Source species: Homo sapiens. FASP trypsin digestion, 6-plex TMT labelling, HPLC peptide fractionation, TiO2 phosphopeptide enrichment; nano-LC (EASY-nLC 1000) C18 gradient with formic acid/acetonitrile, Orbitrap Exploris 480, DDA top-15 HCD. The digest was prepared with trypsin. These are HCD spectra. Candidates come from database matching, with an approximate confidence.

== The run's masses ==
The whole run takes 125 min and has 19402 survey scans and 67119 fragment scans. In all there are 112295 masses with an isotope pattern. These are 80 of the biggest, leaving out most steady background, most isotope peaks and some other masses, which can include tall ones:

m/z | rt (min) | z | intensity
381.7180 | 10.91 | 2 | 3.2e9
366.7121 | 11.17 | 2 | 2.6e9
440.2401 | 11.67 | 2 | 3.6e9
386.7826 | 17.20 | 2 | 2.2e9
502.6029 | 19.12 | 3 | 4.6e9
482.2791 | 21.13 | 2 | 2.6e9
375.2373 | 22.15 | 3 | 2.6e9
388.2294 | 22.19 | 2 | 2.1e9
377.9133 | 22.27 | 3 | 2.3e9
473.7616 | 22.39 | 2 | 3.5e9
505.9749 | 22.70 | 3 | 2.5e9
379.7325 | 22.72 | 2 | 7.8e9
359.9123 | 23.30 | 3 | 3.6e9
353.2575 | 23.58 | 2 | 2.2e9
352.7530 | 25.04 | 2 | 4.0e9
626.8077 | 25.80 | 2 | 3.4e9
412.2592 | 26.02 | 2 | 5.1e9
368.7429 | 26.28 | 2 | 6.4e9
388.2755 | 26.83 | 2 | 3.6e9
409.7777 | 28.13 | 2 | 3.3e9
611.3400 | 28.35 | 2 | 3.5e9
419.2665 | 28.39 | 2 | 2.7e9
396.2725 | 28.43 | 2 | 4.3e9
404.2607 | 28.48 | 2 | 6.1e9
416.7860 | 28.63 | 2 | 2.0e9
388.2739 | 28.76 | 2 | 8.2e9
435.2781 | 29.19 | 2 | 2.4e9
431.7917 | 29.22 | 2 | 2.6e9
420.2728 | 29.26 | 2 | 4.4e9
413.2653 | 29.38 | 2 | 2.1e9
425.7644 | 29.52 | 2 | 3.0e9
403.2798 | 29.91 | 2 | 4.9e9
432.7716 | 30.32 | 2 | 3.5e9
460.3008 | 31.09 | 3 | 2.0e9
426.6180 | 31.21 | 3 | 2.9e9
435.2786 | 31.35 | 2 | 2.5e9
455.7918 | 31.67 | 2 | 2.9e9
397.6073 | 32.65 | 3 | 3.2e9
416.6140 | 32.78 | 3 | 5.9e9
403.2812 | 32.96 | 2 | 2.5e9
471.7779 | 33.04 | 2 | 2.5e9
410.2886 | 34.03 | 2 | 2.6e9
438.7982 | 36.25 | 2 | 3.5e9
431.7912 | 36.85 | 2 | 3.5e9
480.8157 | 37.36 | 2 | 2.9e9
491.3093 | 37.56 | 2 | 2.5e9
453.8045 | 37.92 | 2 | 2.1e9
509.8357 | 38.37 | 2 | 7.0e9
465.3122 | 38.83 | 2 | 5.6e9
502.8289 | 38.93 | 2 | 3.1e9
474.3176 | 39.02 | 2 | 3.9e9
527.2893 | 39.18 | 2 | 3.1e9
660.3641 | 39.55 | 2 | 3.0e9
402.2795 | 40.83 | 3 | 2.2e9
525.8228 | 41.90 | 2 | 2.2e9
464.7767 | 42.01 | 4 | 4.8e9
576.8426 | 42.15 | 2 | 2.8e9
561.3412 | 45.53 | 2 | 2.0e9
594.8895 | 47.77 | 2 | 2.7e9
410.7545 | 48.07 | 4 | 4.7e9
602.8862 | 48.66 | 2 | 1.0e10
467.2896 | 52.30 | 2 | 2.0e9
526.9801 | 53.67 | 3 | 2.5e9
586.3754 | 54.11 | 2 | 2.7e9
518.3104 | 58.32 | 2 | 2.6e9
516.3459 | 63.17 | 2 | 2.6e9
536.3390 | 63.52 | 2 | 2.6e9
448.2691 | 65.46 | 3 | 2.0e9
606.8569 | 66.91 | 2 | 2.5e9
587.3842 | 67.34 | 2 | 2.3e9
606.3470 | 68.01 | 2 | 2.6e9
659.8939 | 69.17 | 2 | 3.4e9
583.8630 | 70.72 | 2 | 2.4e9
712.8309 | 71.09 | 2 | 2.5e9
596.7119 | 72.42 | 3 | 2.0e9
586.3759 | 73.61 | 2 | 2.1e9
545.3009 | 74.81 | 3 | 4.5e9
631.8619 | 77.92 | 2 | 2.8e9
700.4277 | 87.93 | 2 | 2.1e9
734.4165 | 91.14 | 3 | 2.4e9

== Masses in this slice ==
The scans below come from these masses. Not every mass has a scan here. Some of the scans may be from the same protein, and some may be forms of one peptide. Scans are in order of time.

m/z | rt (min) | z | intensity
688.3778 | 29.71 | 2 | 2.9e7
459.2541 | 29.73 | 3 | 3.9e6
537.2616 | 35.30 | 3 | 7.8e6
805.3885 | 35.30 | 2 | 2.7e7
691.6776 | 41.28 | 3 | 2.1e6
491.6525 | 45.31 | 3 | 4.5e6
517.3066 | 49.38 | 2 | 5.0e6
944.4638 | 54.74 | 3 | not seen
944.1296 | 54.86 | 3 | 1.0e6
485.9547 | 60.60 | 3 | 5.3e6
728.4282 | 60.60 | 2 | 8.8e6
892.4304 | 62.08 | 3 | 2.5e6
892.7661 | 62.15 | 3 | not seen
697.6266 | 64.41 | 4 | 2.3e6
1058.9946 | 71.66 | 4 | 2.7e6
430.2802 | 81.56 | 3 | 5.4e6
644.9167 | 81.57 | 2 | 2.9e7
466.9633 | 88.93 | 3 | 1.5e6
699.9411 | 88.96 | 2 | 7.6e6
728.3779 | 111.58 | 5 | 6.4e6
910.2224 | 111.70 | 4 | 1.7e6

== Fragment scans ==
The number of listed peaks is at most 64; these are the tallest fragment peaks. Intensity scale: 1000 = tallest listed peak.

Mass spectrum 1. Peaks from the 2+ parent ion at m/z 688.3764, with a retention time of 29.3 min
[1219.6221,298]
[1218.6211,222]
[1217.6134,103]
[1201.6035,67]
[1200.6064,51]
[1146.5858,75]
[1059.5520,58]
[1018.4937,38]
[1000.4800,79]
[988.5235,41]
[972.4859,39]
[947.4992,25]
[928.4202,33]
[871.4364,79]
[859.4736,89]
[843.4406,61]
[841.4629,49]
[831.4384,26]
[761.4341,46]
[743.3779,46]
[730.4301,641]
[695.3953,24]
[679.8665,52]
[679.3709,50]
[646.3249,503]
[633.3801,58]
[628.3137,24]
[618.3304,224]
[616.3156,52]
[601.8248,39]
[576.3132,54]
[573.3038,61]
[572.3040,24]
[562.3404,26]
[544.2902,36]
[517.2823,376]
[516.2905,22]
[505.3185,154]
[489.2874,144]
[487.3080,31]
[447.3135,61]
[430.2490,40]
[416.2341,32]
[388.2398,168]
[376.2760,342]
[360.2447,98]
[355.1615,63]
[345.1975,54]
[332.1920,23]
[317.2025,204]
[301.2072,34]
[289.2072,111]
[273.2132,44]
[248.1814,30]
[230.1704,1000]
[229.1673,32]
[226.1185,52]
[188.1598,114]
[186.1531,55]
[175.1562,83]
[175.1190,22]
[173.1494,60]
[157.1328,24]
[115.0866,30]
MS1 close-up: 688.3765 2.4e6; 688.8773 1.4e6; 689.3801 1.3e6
Peak identities:
- 376.2760: y1 +K(tmt)
- 505.3185: y2 +E
- 633.3801: y3 +Q
- 730.4301: y4 +P
- 859.4736: y5 +E
- 988.5235: y6 +E
- 1059.5520: y7 +A
- 317.2025: b1 +(tmt)-S
- 388.2398: b2 +A
- 517.2823: b3 +E
- 646.3249: b4 +E
- 743.3779: b5 +P
- 871.4364: b6 +Q
- 1000.4800: b7 +E
- 487.3080: y2-H2O
- 841.4629: y5-H2O
- 628.3137: b4-H2O
- 289.2072: a1
- 360.2447: a2
- 489.2874: a3
- 618.3304: a4
- 843.4406: a6
- 972.4859: a7
- 679.3709: prec-H2O²⁺
- 679.8665: prec-NH3²⁺
- 226.1185: int PQ
- 355.1615: int EPQ
- 230.1704: tag ion
Peptide call: (tmt)-SAEEPQEK(tmt)
ID confidence: high
Alternative assignments: -
Source protein: Nuclear autoantigenic sperm protein (NASP, P49321)

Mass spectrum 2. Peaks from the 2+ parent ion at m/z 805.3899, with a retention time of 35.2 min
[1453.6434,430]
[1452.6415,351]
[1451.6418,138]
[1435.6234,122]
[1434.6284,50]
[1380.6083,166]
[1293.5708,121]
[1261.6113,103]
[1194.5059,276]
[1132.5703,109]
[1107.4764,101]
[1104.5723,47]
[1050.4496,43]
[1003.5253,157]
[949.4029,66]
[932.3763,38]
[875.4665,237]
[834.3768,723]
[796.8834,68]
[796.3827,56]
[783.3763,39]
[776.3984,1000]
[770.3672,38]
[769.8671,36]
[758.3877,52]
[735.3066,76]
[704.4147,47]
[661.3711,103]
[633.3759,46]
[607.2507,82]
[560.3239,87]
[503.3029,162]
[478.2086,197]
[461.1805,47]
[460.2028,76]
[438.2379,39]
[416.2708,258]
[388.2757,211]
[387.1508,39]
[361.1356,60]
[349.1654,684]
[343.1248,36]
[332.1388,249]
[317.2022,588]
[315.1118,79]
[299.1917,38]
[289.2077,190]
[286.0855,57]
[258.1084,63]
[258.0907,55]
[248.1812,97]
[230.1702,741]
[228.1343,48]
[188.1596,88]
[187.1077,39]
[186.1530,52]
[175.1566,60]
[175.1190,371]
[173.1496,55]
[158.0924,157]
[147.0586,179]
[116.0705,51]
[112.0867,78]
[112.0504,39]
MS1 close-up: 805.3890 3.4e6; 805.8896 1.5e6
Peak identities:
- 175.1190: y1 +R
- 349.1654: y2 +C[+71.0371]
- 478.2086: y3 +E
- 607.2507: y4 +E
- 735.3066: y5 +Q
- 834.3768: y6 +V
- 949.4029: y7 +D
- 1050.4496: y8 +T
- 1107.4764: y9 +G
- 1194.5059: y10 +S
- 1293.5708: y11 +V
- 317.2022: b1 +[+229.1629]-S
- 416.2708: b2 +V
- 503.3029: b3 +S
- 560.3239: b4 +G
- 661.3711: b5 +T
- 776.3984: b6 +D
- 875.4665: b7 +V
- 1003.5253: b8 +Q
- 1132.5703: b9 +E
- 1261.6113: b10 +E
- 158.0924: y1-NH3
- 332.1388: y2-NH3
- 461.1805: y3-NH3
- 932.3763: y7-NH3
- 758.3877: b6-H2O
- 289.2077: a1
- 388.2757: a2
- 633.3759: a5
- 1104.5723: a9
- 796.3827: prec-H2O²⁺
- 187.1077: int VS
- 228.1343: int VQ
- 258.1084: int QE
- 361.1356: int SGTD
- 387.1508: int QEE
- 112.0867: imm. R-NH3
- 230.1702: tag ion
- 796.8834: prec-H2O²⁺ 13C
Peptide call: [+229.1629]-SVSGTDVQEEC[+71.0371]R
ID confidence: fairly high
Alternative assignments: -
Source protein: Nuclear autoantigenic sperm protein (NASP, P49321)

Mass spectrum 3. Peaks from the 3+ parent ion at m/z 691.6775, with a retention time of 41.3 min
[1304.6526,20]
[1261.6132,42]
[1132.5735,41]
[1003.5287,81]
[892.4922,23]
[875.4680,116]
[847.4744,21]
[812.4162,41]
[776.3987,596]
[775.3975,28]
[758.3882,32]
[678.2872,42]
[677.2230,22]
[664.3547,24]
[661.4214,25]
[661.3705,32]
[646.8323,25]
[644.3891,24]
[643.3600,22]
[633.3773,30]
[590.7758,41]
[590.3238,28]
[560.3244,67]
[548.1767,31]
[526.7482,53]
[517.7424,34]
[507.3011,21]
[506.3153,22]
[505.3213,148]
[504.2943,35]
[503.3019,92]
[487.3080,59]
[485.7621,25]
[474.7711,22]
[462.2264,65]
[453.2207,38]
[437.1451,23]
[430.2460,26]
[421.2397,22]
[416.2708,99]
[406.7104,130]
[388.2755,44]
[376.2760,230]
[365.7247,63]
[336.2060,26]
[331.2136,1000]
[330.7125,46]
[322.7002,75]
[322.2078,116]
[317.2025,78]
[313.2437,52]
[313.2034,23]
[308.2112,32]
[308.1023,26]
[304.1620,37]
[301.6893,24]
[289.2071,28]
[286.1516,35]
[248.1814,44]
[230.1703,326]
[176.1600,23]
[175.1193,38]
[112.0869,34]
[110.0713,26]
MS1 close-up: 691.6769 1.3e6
Peak identities:
- 376.2760: y1 +K[+229.1629]
- 505.3213: y2 +E
- 661.4214: y3 +R
- 331.2136: y3²⁺
- 812.4162: y4 +C[+47.9847]
- 406.7104: y4²⁺
- 317.2025: b1 +[+229.1629]-S
- 416.2708: b2 +V
- 503.3019: b3 +S
- 560.3244: b4 +G
- 661.3705: b5 +T
- 776.3987: b6 +D
- 875.4680: b7 +V
- 1003.5287: b8 +Q
- 1132.5735: b9 +E
- 1261.6132: b10 +E
- 487.3080: y2-H2O
- 644.3891: y3-NH3
- 322.2078: y3-H2O²⁺
- 322.7002: y3-NH3²⁺
- 462.2264: y5-H2O²⁺
- 526.7482: y6-H2O²⁺
- 590.7758: y7-H2O²⁺
- 643.3600: b5-H2O
- 758.3882: b6-H2O
- 289.2071: a1
- 388.2755: a2
- 633.3773: a5
- 847.4744: a7
- 286.1516: int RE
- 308.1023: int C[+47.9847]R
- 437.1451: int EC[+47.9847]R
- 112.0869: imm. R-NH3
- 230.1703: tag ion
Peptide call: [+229.1629]-SVSGTDVQEEC[+47.9847]REK[+229.1629]
ID confidence: low
Alternative assignments: -
Source protein: Nuclear autoantigenic sperm protein (NASP, P49321), if the peptide is right

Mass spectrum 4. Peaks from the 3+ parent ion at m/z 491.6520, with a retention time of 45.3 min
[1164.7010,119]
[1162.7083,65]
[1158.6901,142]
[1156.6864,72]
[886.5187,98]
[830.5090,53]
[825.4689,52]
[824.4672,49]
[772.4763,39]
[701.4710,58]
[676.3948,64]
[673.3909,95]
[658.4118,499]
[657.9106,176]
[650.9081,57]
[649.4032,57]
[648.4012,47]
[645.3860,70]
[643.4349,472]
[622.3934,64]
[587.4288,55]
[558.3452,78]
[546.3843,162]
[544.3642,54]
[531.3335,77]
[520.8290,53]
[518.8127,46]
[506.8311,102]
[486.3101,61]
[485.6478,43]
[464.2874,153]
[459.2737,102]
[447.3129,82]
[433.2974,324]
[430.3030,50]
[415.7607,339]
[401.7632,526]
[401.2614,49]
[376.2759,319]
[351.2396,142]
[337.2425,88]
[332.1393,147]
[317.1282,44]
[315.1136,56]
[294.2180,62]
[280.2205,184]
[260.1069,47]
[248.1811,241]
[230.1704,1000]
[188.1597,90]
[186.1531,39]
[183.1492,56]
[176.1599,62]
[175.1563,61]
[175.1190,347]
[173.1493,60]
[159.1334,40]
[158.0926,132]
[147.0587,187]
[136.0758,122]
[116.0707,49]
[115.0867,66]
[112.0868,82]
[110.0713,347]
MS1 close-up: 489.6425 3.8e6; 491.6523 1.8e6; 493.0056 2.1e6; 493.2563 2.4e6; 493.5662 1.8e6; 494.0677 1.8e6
Peak identities:
- 376.2759: y1 +K(tmt)
- 433.2974: y2 +G
- 546.3843: y3 +L
- 643.4349: y4 +P
- 772.4763: y5 +E
- 886.5187: y6 +N
- 587.4288: b1 +(tmt)-K(tmt)
- 294.2180: b1²⁺
- 701.4710: b2 +N
- 351.2396: b2²⁺
- 830.5090: b3 +E
- 415.7607: b3²⁺
- 464.2874: b4²⁺ +P
- 520.8290: b5²⁺ +L
- 485.6478: prec-H2O³⁺
- 230.1704: tag ion
Peptide call: (tmt)-K(tmt)NEPLGK(tmt)
ID confidence: high
Alternative assignments: -
Source protein: Telomere-associated protein RIF1 (RIF1, Q5UIP0)

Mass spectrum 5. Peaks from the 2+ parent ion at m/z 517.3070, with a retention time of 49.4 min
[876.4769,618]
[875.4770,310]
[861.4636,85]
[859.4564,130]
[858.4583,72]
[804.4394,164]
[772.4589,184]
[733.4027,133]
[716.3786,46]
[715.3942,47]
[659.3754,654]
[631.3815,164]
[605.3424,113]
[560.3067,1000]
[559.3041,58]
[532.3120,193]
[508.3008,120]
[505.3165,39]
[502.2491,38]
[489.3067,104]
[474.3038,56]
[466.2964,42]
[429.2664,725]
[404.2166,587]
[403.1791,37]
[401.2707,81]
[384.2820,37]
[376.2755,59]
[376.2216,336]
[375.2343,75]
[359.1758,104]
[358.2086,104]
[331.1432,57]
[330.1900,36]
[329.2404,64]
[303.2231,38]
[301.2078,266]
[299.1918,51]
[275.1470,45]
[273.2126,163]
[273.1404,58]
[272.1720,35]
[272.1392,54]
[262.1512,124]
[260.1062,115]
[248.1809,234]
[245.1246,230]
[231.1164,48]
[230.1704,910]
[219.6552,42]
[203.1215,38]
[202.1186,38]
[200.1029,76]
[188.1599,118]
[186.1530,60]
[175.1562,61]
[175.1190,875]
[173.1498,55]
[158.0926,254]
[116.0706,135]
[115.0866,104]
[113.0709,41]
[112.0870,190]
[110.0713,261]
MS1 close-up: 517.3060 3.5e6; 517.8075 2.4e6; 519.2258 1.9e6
Peak identities:
- 175.1190: y1 +R
- 262.1512: y2 +S
- 375.2343: y3 +L
- 474.3038: y4 +V
- 605.3424: y5 +M
- 733.4027: y6 +Q
- 301.2078: b1 +(tmt)-A
- 429.2664: b2 +Q
- 560.3067: b3 +M
- 659.3754: b4 +V
- 772.4589: b5 +L
- 158.0926: y1-NH3
- 245.1246: y2-NH3
- 358.2086: y3-NH3
- 715.3942: y6-H2O
- 716.3786: y6-NH3
- 273.2126: a1
- 401.2707: a2
- 532.3120: a3
- 631.3815: a4
- 508.3008: prec-H2O²⁺
- 203.1215: int MV-CO
- 231.1164: int MV
- 260.1062: int QM
- 359.1758: int QMV
- 112.0870: imm. R-NH3
- 230.1704: tag ion
Peptide call: (tmt)-AQMVLSR
ID confidence: high
Alternative assignments: -
Source protein: Protein scribble homolog (SCRIB, Q14160)

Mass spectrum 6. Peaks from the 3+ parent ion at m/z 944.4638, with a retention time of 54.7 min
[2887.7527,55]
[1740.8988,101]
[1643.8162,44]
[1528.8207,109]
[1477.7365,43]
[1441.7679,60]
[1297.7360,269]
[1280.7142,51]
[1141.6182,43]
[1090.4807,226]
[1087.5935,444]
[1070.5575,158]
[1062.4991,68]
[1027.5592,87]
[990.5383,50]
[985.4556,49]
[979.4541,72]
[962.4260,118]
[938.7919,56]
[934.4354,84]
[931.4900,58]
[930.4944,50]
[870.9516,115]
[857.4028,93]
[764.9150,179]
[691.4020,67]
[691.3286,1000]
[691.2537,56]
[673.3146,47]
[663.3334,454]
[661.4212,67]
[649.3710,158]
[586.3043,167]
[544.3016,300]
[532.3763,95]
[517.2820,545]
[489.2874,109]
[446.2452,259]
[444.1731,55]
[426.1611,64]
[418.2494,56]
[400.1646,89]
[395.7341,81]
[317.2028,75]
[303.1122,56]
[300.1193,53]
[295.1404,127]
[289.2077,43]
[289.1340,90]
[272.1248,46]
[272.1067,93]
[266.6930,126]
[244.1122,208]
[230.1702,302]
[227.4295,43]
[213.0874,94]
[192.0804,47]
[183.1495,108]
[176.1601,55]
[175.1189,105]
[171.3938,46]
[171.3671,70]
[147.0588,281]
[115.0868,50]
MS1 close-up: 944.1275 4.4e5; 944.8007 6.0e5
Peak identities:
- 175.1189: y1 +R
- 532.3763: y2 +K[+229.1629]
- 266.6930: y2²⁺
- 661.4212: y3 +E
- 395.7341: y4²⁺ +E
- 990.5383: y6 +AE
- 1087.5935: y7 +P
- 544.3016: y7²⁺
- 1297.7360: y9 +PL
- 649.3710: y9²⁺
- 1528.8207: y12 +SGS
- 764.9150: y12²⁺
- 1740.8988: y14 +PD
- 870.9516: y14²⁺
- 317.2028: b1 +[+229.1629]-S
- 446.2452: b2 +E
- 517.2820: b3 +A
- 691.3286: b4 +C[+71.0371]
- 962.4260: b6 +PC[+71.0371]
- 1090.4807: b7 +Q
- 1070.5575: y7-NH3
- 1280.7142: y9-NH3
- 673.3146: b4-H2O
- 289.2077: a1
- 418.2494: a2
- 489.2874: a3
- 663.3334: a4
- 934.4354: a6
- 213.0874: int PD
- 244.1122: int C[+71.0371]P-CO
- 272.1067: int C[+71.0371]P
- 300.1193: int PDS
- 303.1122: int C[+71.0371]Q
- 400.1646: int PC[+71.0371]Q
- 444.1731: int PDSGS
- 230.1702: tag ion
Peptide call: [+229.1629]-SEAC[+71.0371]PC[+71.0371]QPDSGSPLPAEEEK[+229.1629]R at M+1
ID confidence: fairly high
Alternative assignments: -
Source protein: Protein scribble homolog (SCRIB, Q14160)

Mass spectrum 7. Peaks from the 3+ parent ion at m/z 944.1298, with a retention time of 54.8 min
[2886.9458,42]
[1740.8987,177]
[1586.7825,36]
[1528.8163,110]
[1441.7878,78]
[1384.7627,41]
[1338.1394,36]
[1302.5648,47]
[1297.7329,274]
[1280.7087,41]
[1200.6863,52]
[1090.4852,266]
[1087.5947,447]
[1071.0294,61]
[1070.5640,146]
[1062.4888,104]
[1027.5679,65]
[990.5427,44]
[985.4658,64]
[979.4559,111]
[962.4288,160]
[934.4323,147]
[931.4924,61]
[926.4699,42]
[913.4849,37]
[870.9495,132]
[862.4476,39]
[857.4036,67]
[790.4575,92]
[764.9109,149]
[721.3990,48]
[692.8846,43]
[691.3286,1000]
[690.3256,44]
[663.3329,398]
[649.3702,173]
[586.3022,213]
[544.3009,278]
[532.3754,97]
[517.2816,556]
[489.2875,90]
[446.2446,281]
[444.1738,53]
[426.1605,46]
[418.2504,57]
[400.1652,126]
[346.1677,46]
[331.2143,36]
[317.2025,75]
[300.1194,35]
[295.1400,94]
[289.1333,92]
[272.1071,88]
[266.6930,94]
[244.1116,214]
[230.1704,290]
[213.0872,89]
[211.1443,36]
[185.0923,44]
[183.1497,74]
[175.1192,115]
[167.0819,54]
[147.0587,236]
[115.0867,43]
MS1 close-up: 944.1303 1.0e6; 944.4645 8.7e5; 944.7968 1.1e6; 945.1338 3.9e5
Peak identities:
- 175.1192: y1 +R
- 532.3754: y2 +K[+229.1629]
- 266.6930: y2²⁺
- 331.2143: y3²⁺ +E
- 790.4575: y4 +E
- 990.5427: y6 +AE
- 1087.5947: y7 +P
- 544.3009: y7²⁺
- 1200.6863: y8 +L
- 1297.7329: y9 +P
- 649.3702: y9²⁺
- 1384.7627: y10 +S
- 692.8846: y10²⁺
- 1441.7878: y11 +G
- 721.3990: y11²⁺
- 1528.8163: y12 +S
- 764.9109: y12²⁺
- 1740.8987: y14 +PD
- 870.9495: y14²⁺
- 317.2025: b1 +[+229.1629]-S
- 446.2446: b2 +E
- 517.2816: b3 +A
- 691.3286: b4 +C[+71.0371]
- 962.4288: b6 +PC[+71.0371]
- 1090.4852: b7 +Q
- 1302.5648: b9 +PD
- 1070.5640: y7-NH3
- 1280.7087: y9-NH3
- 926.4699: y15-NH3²⁺
- 418.2504: a2
- 489.2875: a3
- 663.3329: a4
- 934.4323: a6
- 1062.4888: a7
- 167.0819: int SP-H2O
- 183.1497: int PL-CO
- 185.0923: int SP
- 211.1443: int PL
- 213.0872: int PD
- 244.1116: int C[+71.0371]P-CO
- 272.1071: int C[+71.0371]P
- 300.1194: int PDS
- 400.1652: int PC[+71.0371]Q
- 444.1738: int PDSGS
- 913.4849: int PAEEEK[+229.1629]
- 230.1704: tag ion
Peptide call: [+229.1629]-SEAC[+71.0371]PC[+71.0371]QPDSGSPLPAEEEK[+229.1629]R
ID confidence: fairly high
Alternative assignments: -
Source protein: Protein scribble homolog (SCRIB, Q14160)

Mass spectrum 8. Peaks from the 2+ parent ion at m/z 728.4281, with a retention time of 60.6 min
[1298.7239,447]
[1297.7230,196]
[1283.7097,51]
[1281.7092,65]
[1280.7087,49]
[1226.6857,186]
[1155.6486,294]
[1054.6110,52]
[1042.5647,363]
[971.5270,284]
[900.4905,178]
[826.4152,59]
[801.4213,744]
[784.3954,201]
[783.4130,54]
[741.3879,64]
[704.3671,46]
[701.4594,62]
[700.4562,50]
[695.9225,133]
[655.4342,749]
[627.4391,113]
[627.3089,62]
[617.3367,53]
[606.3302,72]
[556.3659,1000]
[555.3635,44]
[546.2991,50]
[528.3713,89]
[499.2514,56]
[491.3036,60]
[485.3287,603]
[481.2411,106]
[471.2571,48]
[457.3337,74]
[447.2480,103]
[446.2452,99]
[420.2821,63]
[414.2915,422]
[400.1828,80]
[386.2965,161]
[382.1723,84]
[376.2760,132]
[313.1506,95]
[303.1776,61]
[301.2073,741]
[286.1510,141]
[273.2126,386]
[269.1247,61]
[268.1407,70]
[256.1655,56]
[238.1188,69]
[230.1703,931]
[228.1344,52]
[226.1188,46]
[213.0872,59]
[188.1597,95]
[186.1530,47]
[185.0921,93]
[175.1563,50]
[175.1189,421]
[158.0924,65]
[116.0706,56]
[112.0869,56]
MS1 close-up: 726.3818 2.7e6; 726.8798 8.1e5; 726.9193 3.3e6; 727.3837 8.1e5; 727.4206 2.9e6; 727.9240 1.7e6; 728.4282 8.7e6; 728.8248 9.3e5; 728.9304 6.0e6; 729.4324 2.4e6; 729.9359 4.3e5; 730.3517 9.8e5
Peak identities:
- 175.1189: y1 +R
- 303.1776: y2 +Q
- 546.2991: y5 +GSV
- 617.3367: y6 +A
- 704.3671: y7 +S
- 801.4213: y8 +P
- 900.4905: y9 +V
- 971.5270: y10 +A
- 1042.5647: y11 +A
- 1155.6486: y12 +L
- 301.2073: b1 +(tmt)-A
- 414.2915: b2 +L
- 485.3287: b3 +A
- 556.3659: b4 +A
- 655.4342: b5 +V
- 1054.6110: b10
- 158.0924: y1-NH3
- 286.1510: y2-NH3
- 783.4130: y8-H2O
- 784.3954: y8-NH3
- 273.2126: a1
- 386.2965: a2
- 457.3337: a3
- 528.3713: a4
- 627.4391: a5
- 185.0921: int PS
- 228.1344: int VQ
- 256.1655: int LAA
- 313.1506: int PSAG
- 400.1828: int PSAGS
- 499.2514: int PSAGSV
- 112.0869: imm. R-NH3
- 230.1703: tag ion
Peptide call: (tmt)-ALAAVPSAGSVQR
ID confidence: high
Alternative assignments: -
Source protein: Protein scribble homolog (SCRIB, Q14160)

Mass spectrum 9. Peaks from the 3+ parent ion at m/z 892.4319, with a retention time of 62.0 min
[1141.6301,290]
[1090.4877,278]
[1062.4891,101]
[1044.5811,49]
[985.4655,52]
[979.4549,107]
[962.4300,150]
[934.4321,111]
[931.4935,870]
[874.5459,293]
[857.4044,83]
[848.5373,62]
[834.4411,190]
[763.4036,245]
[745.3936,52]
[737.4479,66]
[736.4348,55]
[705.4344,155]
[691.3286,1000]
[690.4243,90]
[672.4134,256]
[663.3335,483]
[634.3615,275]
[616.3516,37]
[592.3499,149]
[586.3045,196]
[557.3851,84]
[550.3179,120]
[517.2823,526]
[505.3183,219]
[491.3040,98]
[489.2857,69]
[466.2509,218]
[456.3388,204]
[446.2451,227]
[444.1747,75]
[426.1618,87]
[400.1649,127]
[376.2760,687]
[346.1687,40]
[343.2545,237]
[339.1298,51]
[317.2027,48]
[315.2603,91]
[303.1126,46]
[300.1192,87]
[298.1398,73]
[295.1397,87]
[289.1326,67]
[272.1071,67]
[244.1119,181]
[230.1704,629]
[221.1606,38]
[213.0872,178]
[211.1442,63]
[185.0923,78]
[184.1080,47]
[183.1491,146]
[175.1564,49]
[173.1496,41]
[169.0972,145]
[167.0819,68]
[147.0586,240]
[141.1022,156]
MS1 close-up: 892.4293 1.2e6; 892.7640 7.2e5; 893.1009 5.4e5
Peak identities:
- 376.2760: y1 +K[+229.1629]
- 505.3183: y2 +E
- 634.3615: y3 +E
- 763.4036: y4 +E
- 834.4411: y5 +A
- 931.4935: y6 +P
- 466.2509: y6²⁺
- 1044.5811: y7 +L
- 1141.6301: y8 +P
- 317.2027: b1 +[+229.1629]-S
- 446.2451: b2 +E
- 517.2823: b3 +A
- 691.3286: b4 +C[+71.0371]
- 962.4300: b6 +PC[+71.0371]
- 1090.4877: b7 +Q
- 616.3516: y3-H2O
- 745.3936: y4-H2O
- 489.2857: a3
- 663.3335: a4
- 934.4321: a6
- 1062.4891: a7
- 141.1022: int PA-CO
- 167.0819: int SP-H2O
- 169.0972: int PA
- 183.1491: int PL-CO
- 185.0923: int SP
- 211.1442: int PL
- 213.0872: int PD
- 244.1119: int C[+71.0371]P-CO
- 272.1071: int C[+71.0371]P
- 298.1398: int PAE
- 300.1192: int PDS
- 303.1126: int C[+71.0371]Q
- 400.1649: int PC[+71.0371]Q
- 444.1747: int PDSGS
- 230.1704: tag ion
Peptide call: [+229.1629]-SEAC[+71.0371]PC[+71.0371]QPDSGSPLPAEEEK[+229.1629] at M+1
ID confidence: fairly high
Alternative assignments: -
Source protein: Protein scribble homolog (SCRIB, Q14160)

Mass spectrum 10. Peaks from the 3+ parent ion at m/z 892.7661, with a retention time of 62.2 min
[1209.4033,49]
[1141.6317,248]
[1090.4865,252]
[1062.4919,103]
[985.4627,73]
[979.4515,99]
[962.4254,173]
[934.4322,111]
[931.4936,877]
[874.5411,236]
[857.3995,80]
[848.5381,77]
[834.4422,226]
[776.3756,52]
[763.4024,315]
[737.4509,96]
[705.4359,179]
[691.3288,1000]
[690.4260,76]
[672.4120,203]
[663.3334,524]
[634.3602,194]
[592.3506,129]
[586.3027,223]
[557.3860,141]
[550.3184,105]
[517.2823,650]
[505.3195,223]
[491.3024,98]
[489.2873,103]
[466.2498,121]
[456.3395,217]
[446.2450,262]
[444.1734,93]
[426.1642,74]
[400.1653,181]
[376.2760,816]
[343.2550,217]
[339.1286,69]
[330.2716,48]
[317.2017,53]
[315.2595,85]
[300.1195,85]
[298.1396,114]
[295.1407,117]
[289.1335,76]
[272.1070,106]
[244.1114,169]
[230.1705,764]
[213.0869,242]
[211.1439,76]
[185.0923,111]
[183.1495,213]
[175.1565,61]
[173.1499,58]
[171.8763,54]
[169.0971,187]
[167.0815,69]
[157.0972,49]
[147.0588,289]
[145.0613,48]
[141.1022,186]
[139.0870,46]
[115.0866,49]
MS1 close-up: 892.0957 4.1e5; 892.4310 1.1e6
Peak identities:
- 376.2760: y1 +K[+229.1629]
- 505.3195: y2 +E
- 634.3602: y3 +E
- 763.4024: y4 +E
- 834.4422: y5 +A
- 931.4936: y6 +P
- 466.2498: y6²⁺
- 1141.6317: y8 +PL
- 317.2017: b1 +[+229.1629]-S
- 446.2450: b2 +E
- 517.2823: b3 +A
- 691.3288: b4 +C[+71.0371]
- 962.4254: b6 +PC[+71.0371]
- 1090.4865: b7 +Q
- 489.2873: a3
- 663.3334: a4
- 934.4322: a6
- 1062.4919: a7
- 141.1022: int PA-CO
- 145.0613: int SG
- 157.0972: int SP-CO
- 167.0815: int SP-H2O
- 169.0971: int PA
- 183.1495: int PL-CO
- 185.0923: int SP
- 211.1439: int PL
- 213.0869: int PD
- 244.1114: int C[+71.0371]P-CO
- 272.1070: int C[+71.0371]P
- 298.1396: int PAE
- 300.1195: int PDS
- 400.1653: int PC[+71.0371]Q
- 444.1734: int PDSGS
- 230.1705: tag ion
Peptide call: [+229.1629]-SEAC[+71.0371]PC[+71.0371]QPDSGSPLPAEEEK[+229.1629] at M+2
ID confidence: fairly high
Alternative assignments: -
Source protein: Protein scribble homolog (SCRIB, Q14160)

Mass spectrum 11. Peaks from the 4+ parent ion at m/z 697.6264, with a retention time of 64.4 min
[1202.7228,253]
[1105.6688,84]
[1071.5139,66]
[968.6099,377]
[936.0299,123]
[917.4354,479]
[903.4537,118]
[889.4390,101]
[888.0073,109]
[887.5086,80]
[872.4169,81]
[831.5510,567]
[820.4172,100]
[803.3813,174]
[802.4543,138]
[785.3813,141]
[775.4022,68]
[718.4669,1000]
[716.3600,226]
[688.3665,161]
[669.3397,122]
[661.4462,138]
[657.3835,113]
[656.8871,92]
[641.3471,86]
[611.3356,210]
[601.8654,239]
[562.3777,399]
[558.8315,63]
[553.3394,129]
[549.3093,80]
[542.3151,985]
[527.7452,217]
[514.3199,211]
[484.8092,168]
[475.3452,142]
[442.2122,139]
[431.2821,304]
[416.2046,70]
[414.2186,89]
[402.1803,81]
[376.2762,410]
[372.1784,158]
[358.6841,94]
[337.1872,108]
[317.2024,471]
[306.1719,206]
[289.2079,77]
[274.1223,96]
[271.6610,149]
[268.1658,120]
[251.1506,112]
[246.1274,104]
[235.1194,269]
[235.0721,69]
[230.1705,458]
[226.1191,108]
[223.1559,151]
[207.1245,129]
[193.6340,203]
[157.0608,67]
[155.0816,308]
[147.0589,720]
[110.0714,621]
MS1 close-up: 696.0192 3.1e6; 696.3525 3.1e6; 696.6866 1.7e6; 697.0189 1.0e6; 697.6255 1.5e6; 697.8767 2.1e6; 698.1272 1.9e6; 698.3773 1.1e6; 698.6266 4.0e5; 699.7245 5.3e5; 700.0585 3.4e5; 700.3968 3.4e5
Peak identities:
- 376.2762: y1 +K[+229.1629]
- 475.3452: y2 +V
- 562.3777: y3 +S
- 661.4462: y4 +V
- 718.4669: y5 +G
- 831.5510: y6 +I
- 968.6099: y7 +H
- 484.8092: y7²⁺
- 1105.6688: y8 +H
- 553.3394: y8²⁺
- 1202.7228: y9 +P
- 601.8654: y9²⁺
- 802.4543: y12²⁺ +C[+71.0371]VQ
- 887.5086: y14²⁺ +GL
- 936.0299: y15²⁺ +P
- 317.2024: b1 +[+229.1629]-S
- 542.3151: b3 +PQ
- 716.3600: b4 +C[+71.0371]
- 917.4354: b6 +SN
- 1071.5139: b8 +PG
- 656.8871: y10-H2O²⁺
- 657.3835: y10-NH3²⁺
- 785.3813: b5-H2O
- 289.2079: a1
- 514.3199: a3
- 688.3665: a4
- 889.4390: a6
- 155.0816: int PG
- 207.1245: int PH-CO
- 223.1559: int HI-CO
- 226.1191: int PQ
- 235.1194: int PH
- 246.1274: int C[+71.0371]V-CO
- 251.1506: int HI
- 268.1658: int PGL
- 274.1223: int C[+71.0371]V
- 372.1784: int PHH
- 402.1803: int C[+71.0371]VQ
- 442.2122: int PGLC[+71.0371]
- 669.3397: int PGLC[+71.0371]VQ
- 110.0714: imm. H
- 230.1705: tag ion
- 888.0073: y14²⁺ 13C
Peptide call: [+229.1629]-SPQC[+71.0371]SNPGLC[+71.0371]VQPHHIGVSVK[+229.1629]
ID confidence: fairly high
Alternative assignments: -
Source protein: Nuclear factor 1 A-type (NFIA, Q12857)

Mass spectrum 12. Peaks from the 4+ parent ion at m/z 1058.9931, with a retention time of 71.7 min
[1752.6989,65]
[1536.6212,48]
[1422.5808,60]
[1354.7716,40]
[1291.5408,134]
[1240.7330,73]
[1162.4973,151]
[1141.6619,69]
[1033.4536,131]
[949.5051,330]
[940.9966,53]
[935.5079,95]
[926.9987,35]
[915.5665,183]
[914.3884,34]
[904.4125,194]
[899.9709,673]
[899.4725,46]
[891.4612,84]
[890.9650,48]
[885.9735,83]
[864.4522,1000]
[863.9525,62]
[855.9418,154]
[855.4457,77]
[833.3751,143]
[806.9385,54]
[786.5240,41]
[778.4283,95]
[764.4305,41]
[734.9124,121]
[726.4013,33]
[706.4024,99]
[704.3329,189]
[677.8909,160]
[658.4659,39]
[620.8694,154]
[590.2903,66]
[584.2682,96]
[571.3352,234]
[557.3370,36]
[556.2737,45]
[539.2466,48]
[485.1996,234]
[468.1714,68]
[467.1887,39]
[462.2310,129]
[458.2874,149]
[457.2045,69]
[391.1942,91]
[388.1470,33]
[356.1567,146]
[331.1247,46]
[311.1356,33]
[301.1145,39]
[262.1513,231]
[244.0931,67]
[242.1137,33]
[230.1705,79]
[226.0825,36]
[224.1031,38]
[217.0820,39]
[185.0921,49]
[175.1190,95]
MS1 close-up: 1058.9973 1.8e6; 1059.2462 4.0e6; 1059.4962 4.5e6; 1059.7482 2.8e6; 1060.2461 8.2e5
Peak identities:
- 175.1190: y1 +R
- 262.1513: y2 +S
- 391.1942: y3 +E
- 462.2310: y4 +A
- 590.2903: y5 +Q
- 704.3329: y6 +N
- 833.3751: y7 +E
- 904.4125: y8 +A
- 1033.4536: y9 +E
- 1162.4973: y10 +E
- 1291.5408: y11 +E
- 1422.5808: y12 +M
- 1536.6212: y13 +N
- 1752.6989: y15 +SE
- 658.4659: b2 +(tmt)-AK(tmt)
- 786.5240: b3 +Q
- 915.5665: b4 +E
- 458.2874: b4²⁺
- 1141.6619: b6 +PE
- 571.3352: b6²⁺
- 1240.7330: b7 +V
- 620.8694: b7²⁺
- 1354.7716: b8 +N
- 677.8909: b8²⁺
- 706.4024: b9²⁺ +G
- 734.9124: b10²⁺ +G
- 778.4283: b11²⁺ +S
- 806.9385: b12²⁺ +G
- 864.4522: b13²⁺ +D
- 899.9709: b14²⁺ +A
- 949.5051: b15²⁺ +V
- 726.4013: b10-NH3²⁺
- 855.4457: b13-H2O²⁺
- 855.9418: b13-NH3²⁺
- 890.9650: b14-H2O²⁺
- 891.4612: b14-NH3²⁺
- 940.9966: b15-NH3²⁺
- 185.0921: int PS
- 217.0820: int SE
- 224.1031: int PSG-H2O
- 226.0825: int NE-H2O
- 242.1137: int PSG
- 244.0931: int NE
- 301.1145: int GNE
- 331.1247: int SEN
- 356.1567: int PSGN
- 388.1470: int SGNE
- 485.1996: int PSGNE
- 584.2682: int PSGNEV
- 230.1705: tag ion
Peptide call: (tmt)-AK(tmt)QEPEVNGGSGDAVPSGNEVSENMEEEAENQAESR
ID confidence: high
Alternative assignments: -
Source protein: Nuclear autoantigenic sperm protein (NASP, P49321)

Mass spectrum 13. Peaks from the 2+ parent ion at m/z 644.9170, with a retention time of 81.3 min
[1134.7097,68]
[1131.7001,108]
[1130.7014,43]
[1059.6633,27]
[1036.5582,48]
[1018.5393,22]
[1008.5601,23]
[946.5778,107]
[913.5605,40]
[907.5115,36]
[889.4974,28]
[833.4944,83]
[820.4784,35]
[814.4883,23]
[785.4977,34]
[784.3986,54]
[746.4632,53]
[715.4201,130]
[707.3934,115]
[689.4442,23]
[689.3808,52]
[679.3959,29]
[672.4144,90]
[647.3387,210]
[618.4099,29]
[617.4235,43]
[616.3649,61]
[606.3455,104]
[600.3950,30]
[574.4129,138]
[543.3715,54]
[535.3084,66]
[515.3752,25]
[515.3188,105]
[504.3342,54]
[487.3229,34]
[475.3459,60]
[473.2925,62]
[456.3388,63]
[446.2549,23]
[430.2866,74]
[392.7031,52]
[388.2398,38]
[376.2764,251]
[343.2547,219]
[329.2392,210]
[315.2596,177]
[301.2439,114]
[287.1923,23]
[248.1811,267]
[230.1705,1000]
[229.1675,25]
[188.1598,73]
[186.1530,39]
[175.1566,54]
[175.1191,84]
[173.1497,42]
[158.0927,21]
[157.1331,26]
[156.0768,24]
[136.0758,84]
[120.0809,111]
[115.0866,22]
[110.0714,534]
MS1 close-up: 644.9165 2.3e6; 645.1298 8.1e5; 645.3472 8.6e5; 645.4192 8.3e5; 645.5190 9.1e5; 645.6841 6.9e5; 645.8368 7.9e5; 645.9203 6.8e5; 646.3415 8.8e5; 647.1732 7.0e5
Peak identities:
- 376.2764: y1 +K(tmt)
- 504.3342: y2 +Q
- 617.4235: y3 +L
- 746.4632: y4 +E
- 833.4944: y5 +S
- 946.5778: y6 +I
- 343.2547: b1 +(tmt)-L
- 456.3388: b2 +I
- 543.3715: b3 +S
- 672.4144: b4 +E
- 785.4977: b5 +L
- 913.5605: b6 +Q
- 600.3950: y3-NH3
- 315.2596: a1
- 515.3752: a3
- 230.1705: tag ion
Peptide call: (tmt)-LISELQK(tmt)
ID confidence: high
Alternative assignments: -
Source protein: Telomere-associated protein RIF1 (RIF1, Q5UIP0)

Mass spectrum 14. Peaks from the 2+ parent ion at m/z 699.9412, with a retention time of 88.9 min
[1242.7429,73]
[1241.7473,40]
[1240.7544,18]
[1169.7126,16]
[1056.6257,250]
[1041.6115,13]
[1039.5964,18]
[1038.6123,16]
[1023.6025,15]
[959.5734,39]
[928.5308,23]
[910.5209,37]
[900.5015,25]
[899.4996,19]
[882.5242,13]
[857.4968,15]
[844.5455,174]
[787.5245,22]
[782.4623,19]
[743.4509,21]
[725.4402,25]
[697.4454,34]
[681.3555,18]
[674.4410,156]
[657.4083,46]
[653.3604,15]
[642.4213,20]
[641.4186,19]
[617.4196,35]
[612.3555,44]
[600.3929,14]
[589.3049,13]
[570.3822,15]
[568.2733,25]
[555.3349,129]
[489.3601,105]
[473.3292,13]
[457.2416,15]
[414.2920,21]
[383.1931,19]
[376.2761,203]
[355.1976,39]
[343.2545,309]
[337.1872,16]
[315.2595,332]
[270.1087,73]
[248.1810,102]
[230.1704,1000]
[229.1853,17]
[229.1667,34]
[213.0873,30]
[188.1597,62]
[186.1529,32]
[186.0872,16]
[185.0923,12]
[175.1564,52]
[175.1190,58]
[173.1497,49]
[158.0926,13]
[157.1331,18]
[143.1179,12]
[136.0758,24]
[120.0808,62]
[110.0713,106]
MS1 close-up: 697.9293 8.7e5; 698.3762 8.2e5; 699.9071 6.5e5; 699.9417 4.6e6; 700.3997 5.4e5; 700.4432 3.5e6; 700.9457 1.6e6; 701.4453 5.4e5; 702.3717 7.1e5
Peak identities:
- 376.2761: y1 +K(tmt)
- 489.3601: y2 +L
- 617.4196: y3 +Q
- 674.4410: y4 +G
- 787.5245: y5 +I
- 844.5455: y6 +G
- 959.5734: y7 +D
- 1056.6257: y8 +P
- 343.2545: b1 +(tmt)-L
- 555.3349: b3 +PD
- 612.3555: b4 +G
- 725.4402: b5 +I
- 782.4623: b6 +G
- 910.5209: b7 +Q
- 1023.6025: b8 +L
- 600.3929: y3-NH3
- 657.4083: y4-NH3
- 1038.6123: y8-H2O
- 1039.5964: y8-NH3
- 315.2595: a1
- 697.4454: a5
- 882.5242: a7
- 158.0926: int GQ-CO
- 185.0923: int PD-CO
- 186.0872: int GQ
- 213.0873: int PD
- 270.1087: int PDG
- 383.1931: int PDGI
- 568.2733: int PDGIGQ
- 230.1704: tag ion
Peptide call: (tmt)-LPDGIGQLK(tmt)
ID confidence: high
Alternative assignments: -
Source protein: Protein scribble homolog (SCRIB, Q14160)
Probable co-eluting peptide: (tmt)-IALTDNALIAR (2+), giving y1 175.1190, b2 414.2920, b5 743.4509, b6 857.4968, b7 928.5308, b8 1041.6115

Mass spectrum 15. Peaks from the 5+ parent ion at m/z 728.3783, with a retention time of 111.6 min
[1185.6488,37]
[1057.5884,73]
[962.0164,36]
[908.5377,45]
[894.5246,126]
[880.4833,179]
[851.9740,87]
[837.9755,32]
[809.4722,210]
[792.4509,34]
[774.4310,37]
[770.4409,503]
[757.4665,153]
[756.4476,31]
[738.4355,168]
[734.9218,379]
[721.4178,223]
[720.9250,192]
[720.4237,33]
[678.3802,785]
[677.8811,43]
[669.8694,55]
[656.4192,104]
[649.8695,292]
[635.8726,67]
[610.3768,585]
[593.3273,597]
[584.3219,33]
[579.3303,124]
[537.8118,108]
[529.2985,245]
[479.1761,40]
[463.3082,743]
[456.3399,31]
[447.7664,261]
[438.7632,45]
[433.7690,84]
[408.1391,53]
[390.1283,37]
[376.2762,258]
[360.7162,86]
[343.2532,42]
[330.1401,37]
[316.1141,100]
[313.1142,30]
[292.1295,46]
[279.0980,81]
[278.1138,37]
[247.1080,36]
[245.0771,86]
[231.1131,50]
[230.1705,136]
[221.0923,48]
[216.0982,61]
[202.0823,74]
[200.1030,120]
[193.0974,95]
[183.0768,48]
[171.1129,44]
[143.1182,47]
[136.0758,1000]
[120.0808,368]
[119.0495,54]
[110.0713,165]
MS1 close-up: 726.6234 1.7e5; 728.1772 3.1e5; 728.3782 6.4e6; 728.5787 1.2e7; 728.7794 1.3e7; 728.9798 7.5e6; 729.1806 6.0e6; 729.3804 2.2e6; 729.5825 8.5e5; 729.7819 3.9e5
Peak identities:
- 376.2762: y1 +K(tmt)
- 463.3082: y2 +S
- 610.3768: y3 +F
- 738.4355: y4 +Q
- 809.4722: y5 +A
- 908.5377: y6 +V
- 343.2532: b1 +(tmt)-L
- 456.3399: b2 +L
- 656.4192: b4 +AE
- 757.4665: b5 +T
- 894.5246: b6 +H
- 447.7664: b6²⁺
- 1057.5884: b7 +Y
- 529.2985: b7²⁺
- 1185.6488: b8 +Q
- 593.3273: b8²⁺
- 649.8695: b9²⁺ +L
- 678.3802: b10²⁺ +G
- 734.9218: b11²⁺ +L
- 770.4409: b12²⁺ +A
- 851.9740: b13²⁺ +Y
- 880.4833: b14²⁺ +G
- 962.0164: b15²⁺ +Y
- 720.4237: y4-H2O
- 360.7162: y4-H2O²⁺
- 792.4509: y5-NH3
- 438.7632: b6-H2O²⁺
- 584.3219: b8-H2O²⁺
- 669.8694: b10-NH3²⁺
- 143.1182: int LG-CO
- 171.1129: int LG
- 193.0974: int YG-CO
- 200.1030: int AQ
- 202.0823: int NS
- 216.0982: int SQ
- 221.0923: int YG
- 245.0771: int DE
- 278.1138: int YN
- 279.0980: int YD
- 292.1295: int YQ
- 316.1141: int DEA
- 330.1401: int NSQ
- 390.1283: int YDE-H2O
- 408.1391: int YDE
- 479.1761: int YDEA
- 110.0713: imm. H
- 120.0808: imm. F
- 136.0758: imm. Y
- 230.1705: tag ion
Peptide call: (tmt)-LLAETHYQLGLAYGYNSQYDEAVAQFSK(tmt)
ID confidence: high
Alternative assignments: -
Source protein: Nuclear autoantigenic sperm protein (NASP, P49321)

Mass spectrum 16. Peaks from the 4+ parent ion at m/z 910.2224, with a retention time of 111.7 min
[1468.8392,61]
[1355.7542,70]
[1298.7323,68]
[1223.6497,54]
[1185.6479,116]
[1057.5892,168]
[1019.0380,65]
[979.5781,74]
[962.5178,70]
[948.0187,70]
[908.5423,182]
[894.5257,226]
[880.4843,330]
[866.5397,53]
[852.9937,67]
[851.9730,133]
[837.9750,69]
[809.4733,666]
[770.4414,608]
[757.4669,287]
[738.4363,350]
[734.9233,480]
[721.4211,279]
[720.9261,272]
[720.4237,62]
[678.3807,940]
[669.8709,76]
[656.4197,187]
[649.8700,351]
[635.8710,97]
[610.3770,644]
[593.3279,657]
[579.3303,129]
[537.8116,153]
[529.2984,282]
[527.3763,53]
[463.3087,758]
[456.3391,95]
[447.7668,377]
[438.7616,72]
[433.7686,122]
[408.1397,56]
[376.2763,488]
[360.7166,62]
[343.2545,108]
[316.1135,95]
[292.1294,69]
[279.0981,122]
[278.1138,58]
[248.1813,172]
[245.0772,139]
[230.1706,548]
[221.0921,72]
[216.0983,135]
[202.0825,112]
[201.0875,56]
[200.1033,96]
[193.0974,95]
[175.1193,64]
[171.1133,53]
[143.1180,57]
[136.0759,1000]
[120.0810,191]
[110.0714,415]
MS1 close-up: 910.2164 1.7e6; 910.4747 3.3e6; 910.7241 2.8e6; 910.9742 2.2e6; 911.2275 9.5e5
Same neutral mass as scan 15, at another charge and at about the same time. The peaks in common include that scan's b13²⁺, b14²⁺, y1, y2, y3, y4, y5 and y6.
Peak identities:
- 376.2763: y1 +K(tmt)
- 463.3087: y2 +S
- 610.3770: y3 +F
- 738.4363: y4 +Q
- 809.4733: y5 +A
- 908.5423: y6 +V
- 979.5781: y7 +A
- 1223.6497: y9 +DE
- 343.2545: b1 +(tmt)-L
- 456.3391: b2 +L
- 527.3763: b3 +A
- 656.4197: b4 +E
- 757.4669: b5 +T
- 894.5257: b6 +H
- 447.7668: b6²⁺
- 1057.5892: b7 +Y
- 529.2984: b7²⁺
- 1185.6479: b8 +Q
- 593.3279: b8²⁺
- 1298.7323: b9 +L
- 649.8700: b9²⁺
- 1355.7542: b10 +G
- 678.3807: b10²⁺
- 1468.8392: b11 +L
- 734.9233: b11²⁺
- 770.4414: b12²⁺ +A
- 851.9730: b13²⁺ +Y
- 880.4843: b14²⁺ +G
- 1019.0380: b16²⁺ +YN
- 720.4237: y4-H2O
- 360.7166: y4-H2O²⁺
- 438.7616: b6-H2O²⁺
- 669.8709: b10-NH3²⁺
- 143.1180: int LG-CO
- 171.1133: int LG
- 193.0974: int YG-CO
- 200.1033: int AQ
- 201.0875: int AE
- 202.0825: int NS
- 216.0983: int SQ
- 221.0921: int YG
- 245.0772: int DE
- 278.1138: int YN
- 279.0981: int YD
- 292.1294: int YQ
- 316.1135: int DEA
- 408.1397: int YDE
- 110.0714: imm. H
- 120.0810: imm. F
- 136.0759: imm. Y
- 230.1706: tag ion
Peptide call: (tmt)-LLAETHYQLGLAYGYNSQYDEAVAQFSK(tmt)
ID confidence: high
Alternative assignments: -
Source protein: Nuclear autoantigenic sperm protein (NASP, P49321)

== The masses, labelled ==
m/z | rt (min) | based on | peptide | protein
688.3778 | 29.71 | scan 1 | (tmt)-SAEEPQEK(tmt) | NASP
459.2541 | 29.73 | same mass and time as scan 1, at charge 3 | (tmt)-SAEEPQEK(tmt) | NASP
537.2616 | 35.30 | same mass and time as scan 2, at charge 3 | [+229.1629]-SVSGTDVQEEC[+71.0371]R | NASP
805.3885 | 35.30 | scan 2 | [+229.1629]-SVSGTDVQEEC[+71.0371]R | NASP
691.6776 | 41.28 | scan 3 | [+229.1629]-SVSGTDVQEEC[+47.9847]REK[+229.1629] (only a guess) | NASP, if the peptide is right
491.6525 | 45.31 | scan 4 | (tmt)-K(tmt)NEPLGK(tmt) | RIF1
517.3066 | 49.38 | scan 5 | (tmt)-AQMVLSR | SCRIB
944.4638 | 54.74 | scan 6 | [+229.1629]-SEAC[+71.0371]PC[+71.0371]QPDSGSPLPAEEEK[+229.1629]R at M+1 | SCRIB
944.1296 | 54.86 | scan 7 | [+229.1629]-SEAC[+71.0371]PC[+71.0371]QPDSGSPLPAEEEK[+229.1629]R | SCRIB
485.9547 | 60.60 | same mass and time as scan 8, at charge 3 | (tmt)-ALAAVPSAGSVQR | SCRIB
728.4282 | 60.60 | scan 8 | (tmt)-ALAAVPSAGSVQR | SCRIB
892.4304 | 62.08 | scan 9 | [+229.1629]-SEAC[+71.0371]PC[+71.0371]QPDSGSPLPAEEEK[+229.1629] at M+1 | SCRIB
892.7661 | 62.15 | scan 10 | [+229.1629]-SEAC[+71.0371]PC[+71.0371]QPDSGSPLPAEEEK[+229.1629] at M+2 | SCRIB
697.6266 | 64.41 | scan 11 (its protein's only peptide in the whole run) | [+229.1629]-SPQC[+71.0371]SNPGLC[+71.0371]VQPHHIGVSVK[+229.1629] | NFIA (rests on one peptide)
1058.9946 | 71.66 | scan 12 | (tmt)-AK(tmt)QEPEVNGGSGDAVPSGNEVSENMEEEAENQAESR | NASP
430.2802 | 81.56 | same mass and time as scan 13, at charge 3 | (tmt)-LISELQK(tmt) | RIF1
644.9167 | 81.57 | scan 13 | (tmt)-LISELQK(tmt) | RIF1
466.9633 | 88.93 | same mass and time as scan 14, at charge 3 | (tmt)-LPDGIGQLK(tmt) | SCRIB
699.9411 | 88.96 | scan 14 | (tmt)-LPDGIGQLK(tmt) | SCRIB
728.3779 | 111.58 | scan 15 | (tmt)-LLAETHYQLGLAYGYNSQYDEAVAQFSK(tmt) | NASP
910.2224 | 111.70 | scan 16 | (tmt)-LLAETHYQLGLAYGYNSQYDEAVAQFSK(tmt) | NASP

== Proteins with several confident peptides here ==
- Scans 1, 2, 12, 15 and 16: 4 peptides of Nuclear autoantigenic sperm protein (NASP, P49321). These scans cover residues 191-198, 244-255, 582-609 and 735-770 of its 788 residues. Scan 3 may belong here too.
- Scans 4 and 13: 2 peptides of Telomere-associated protein RIF1 (RIF1, Q5UIP0). These scans cover residues 233-239 and 793-799 of its 2472 residues.
- Scans 5, 6, 7, 8, 9, 10 and 14: 5 peptides of Protein scribble homolog (SCRIB, Q14160). These scans cover residues 258-266, 493-513, 1270-1282 and 1516-1522 of its 1655 residues.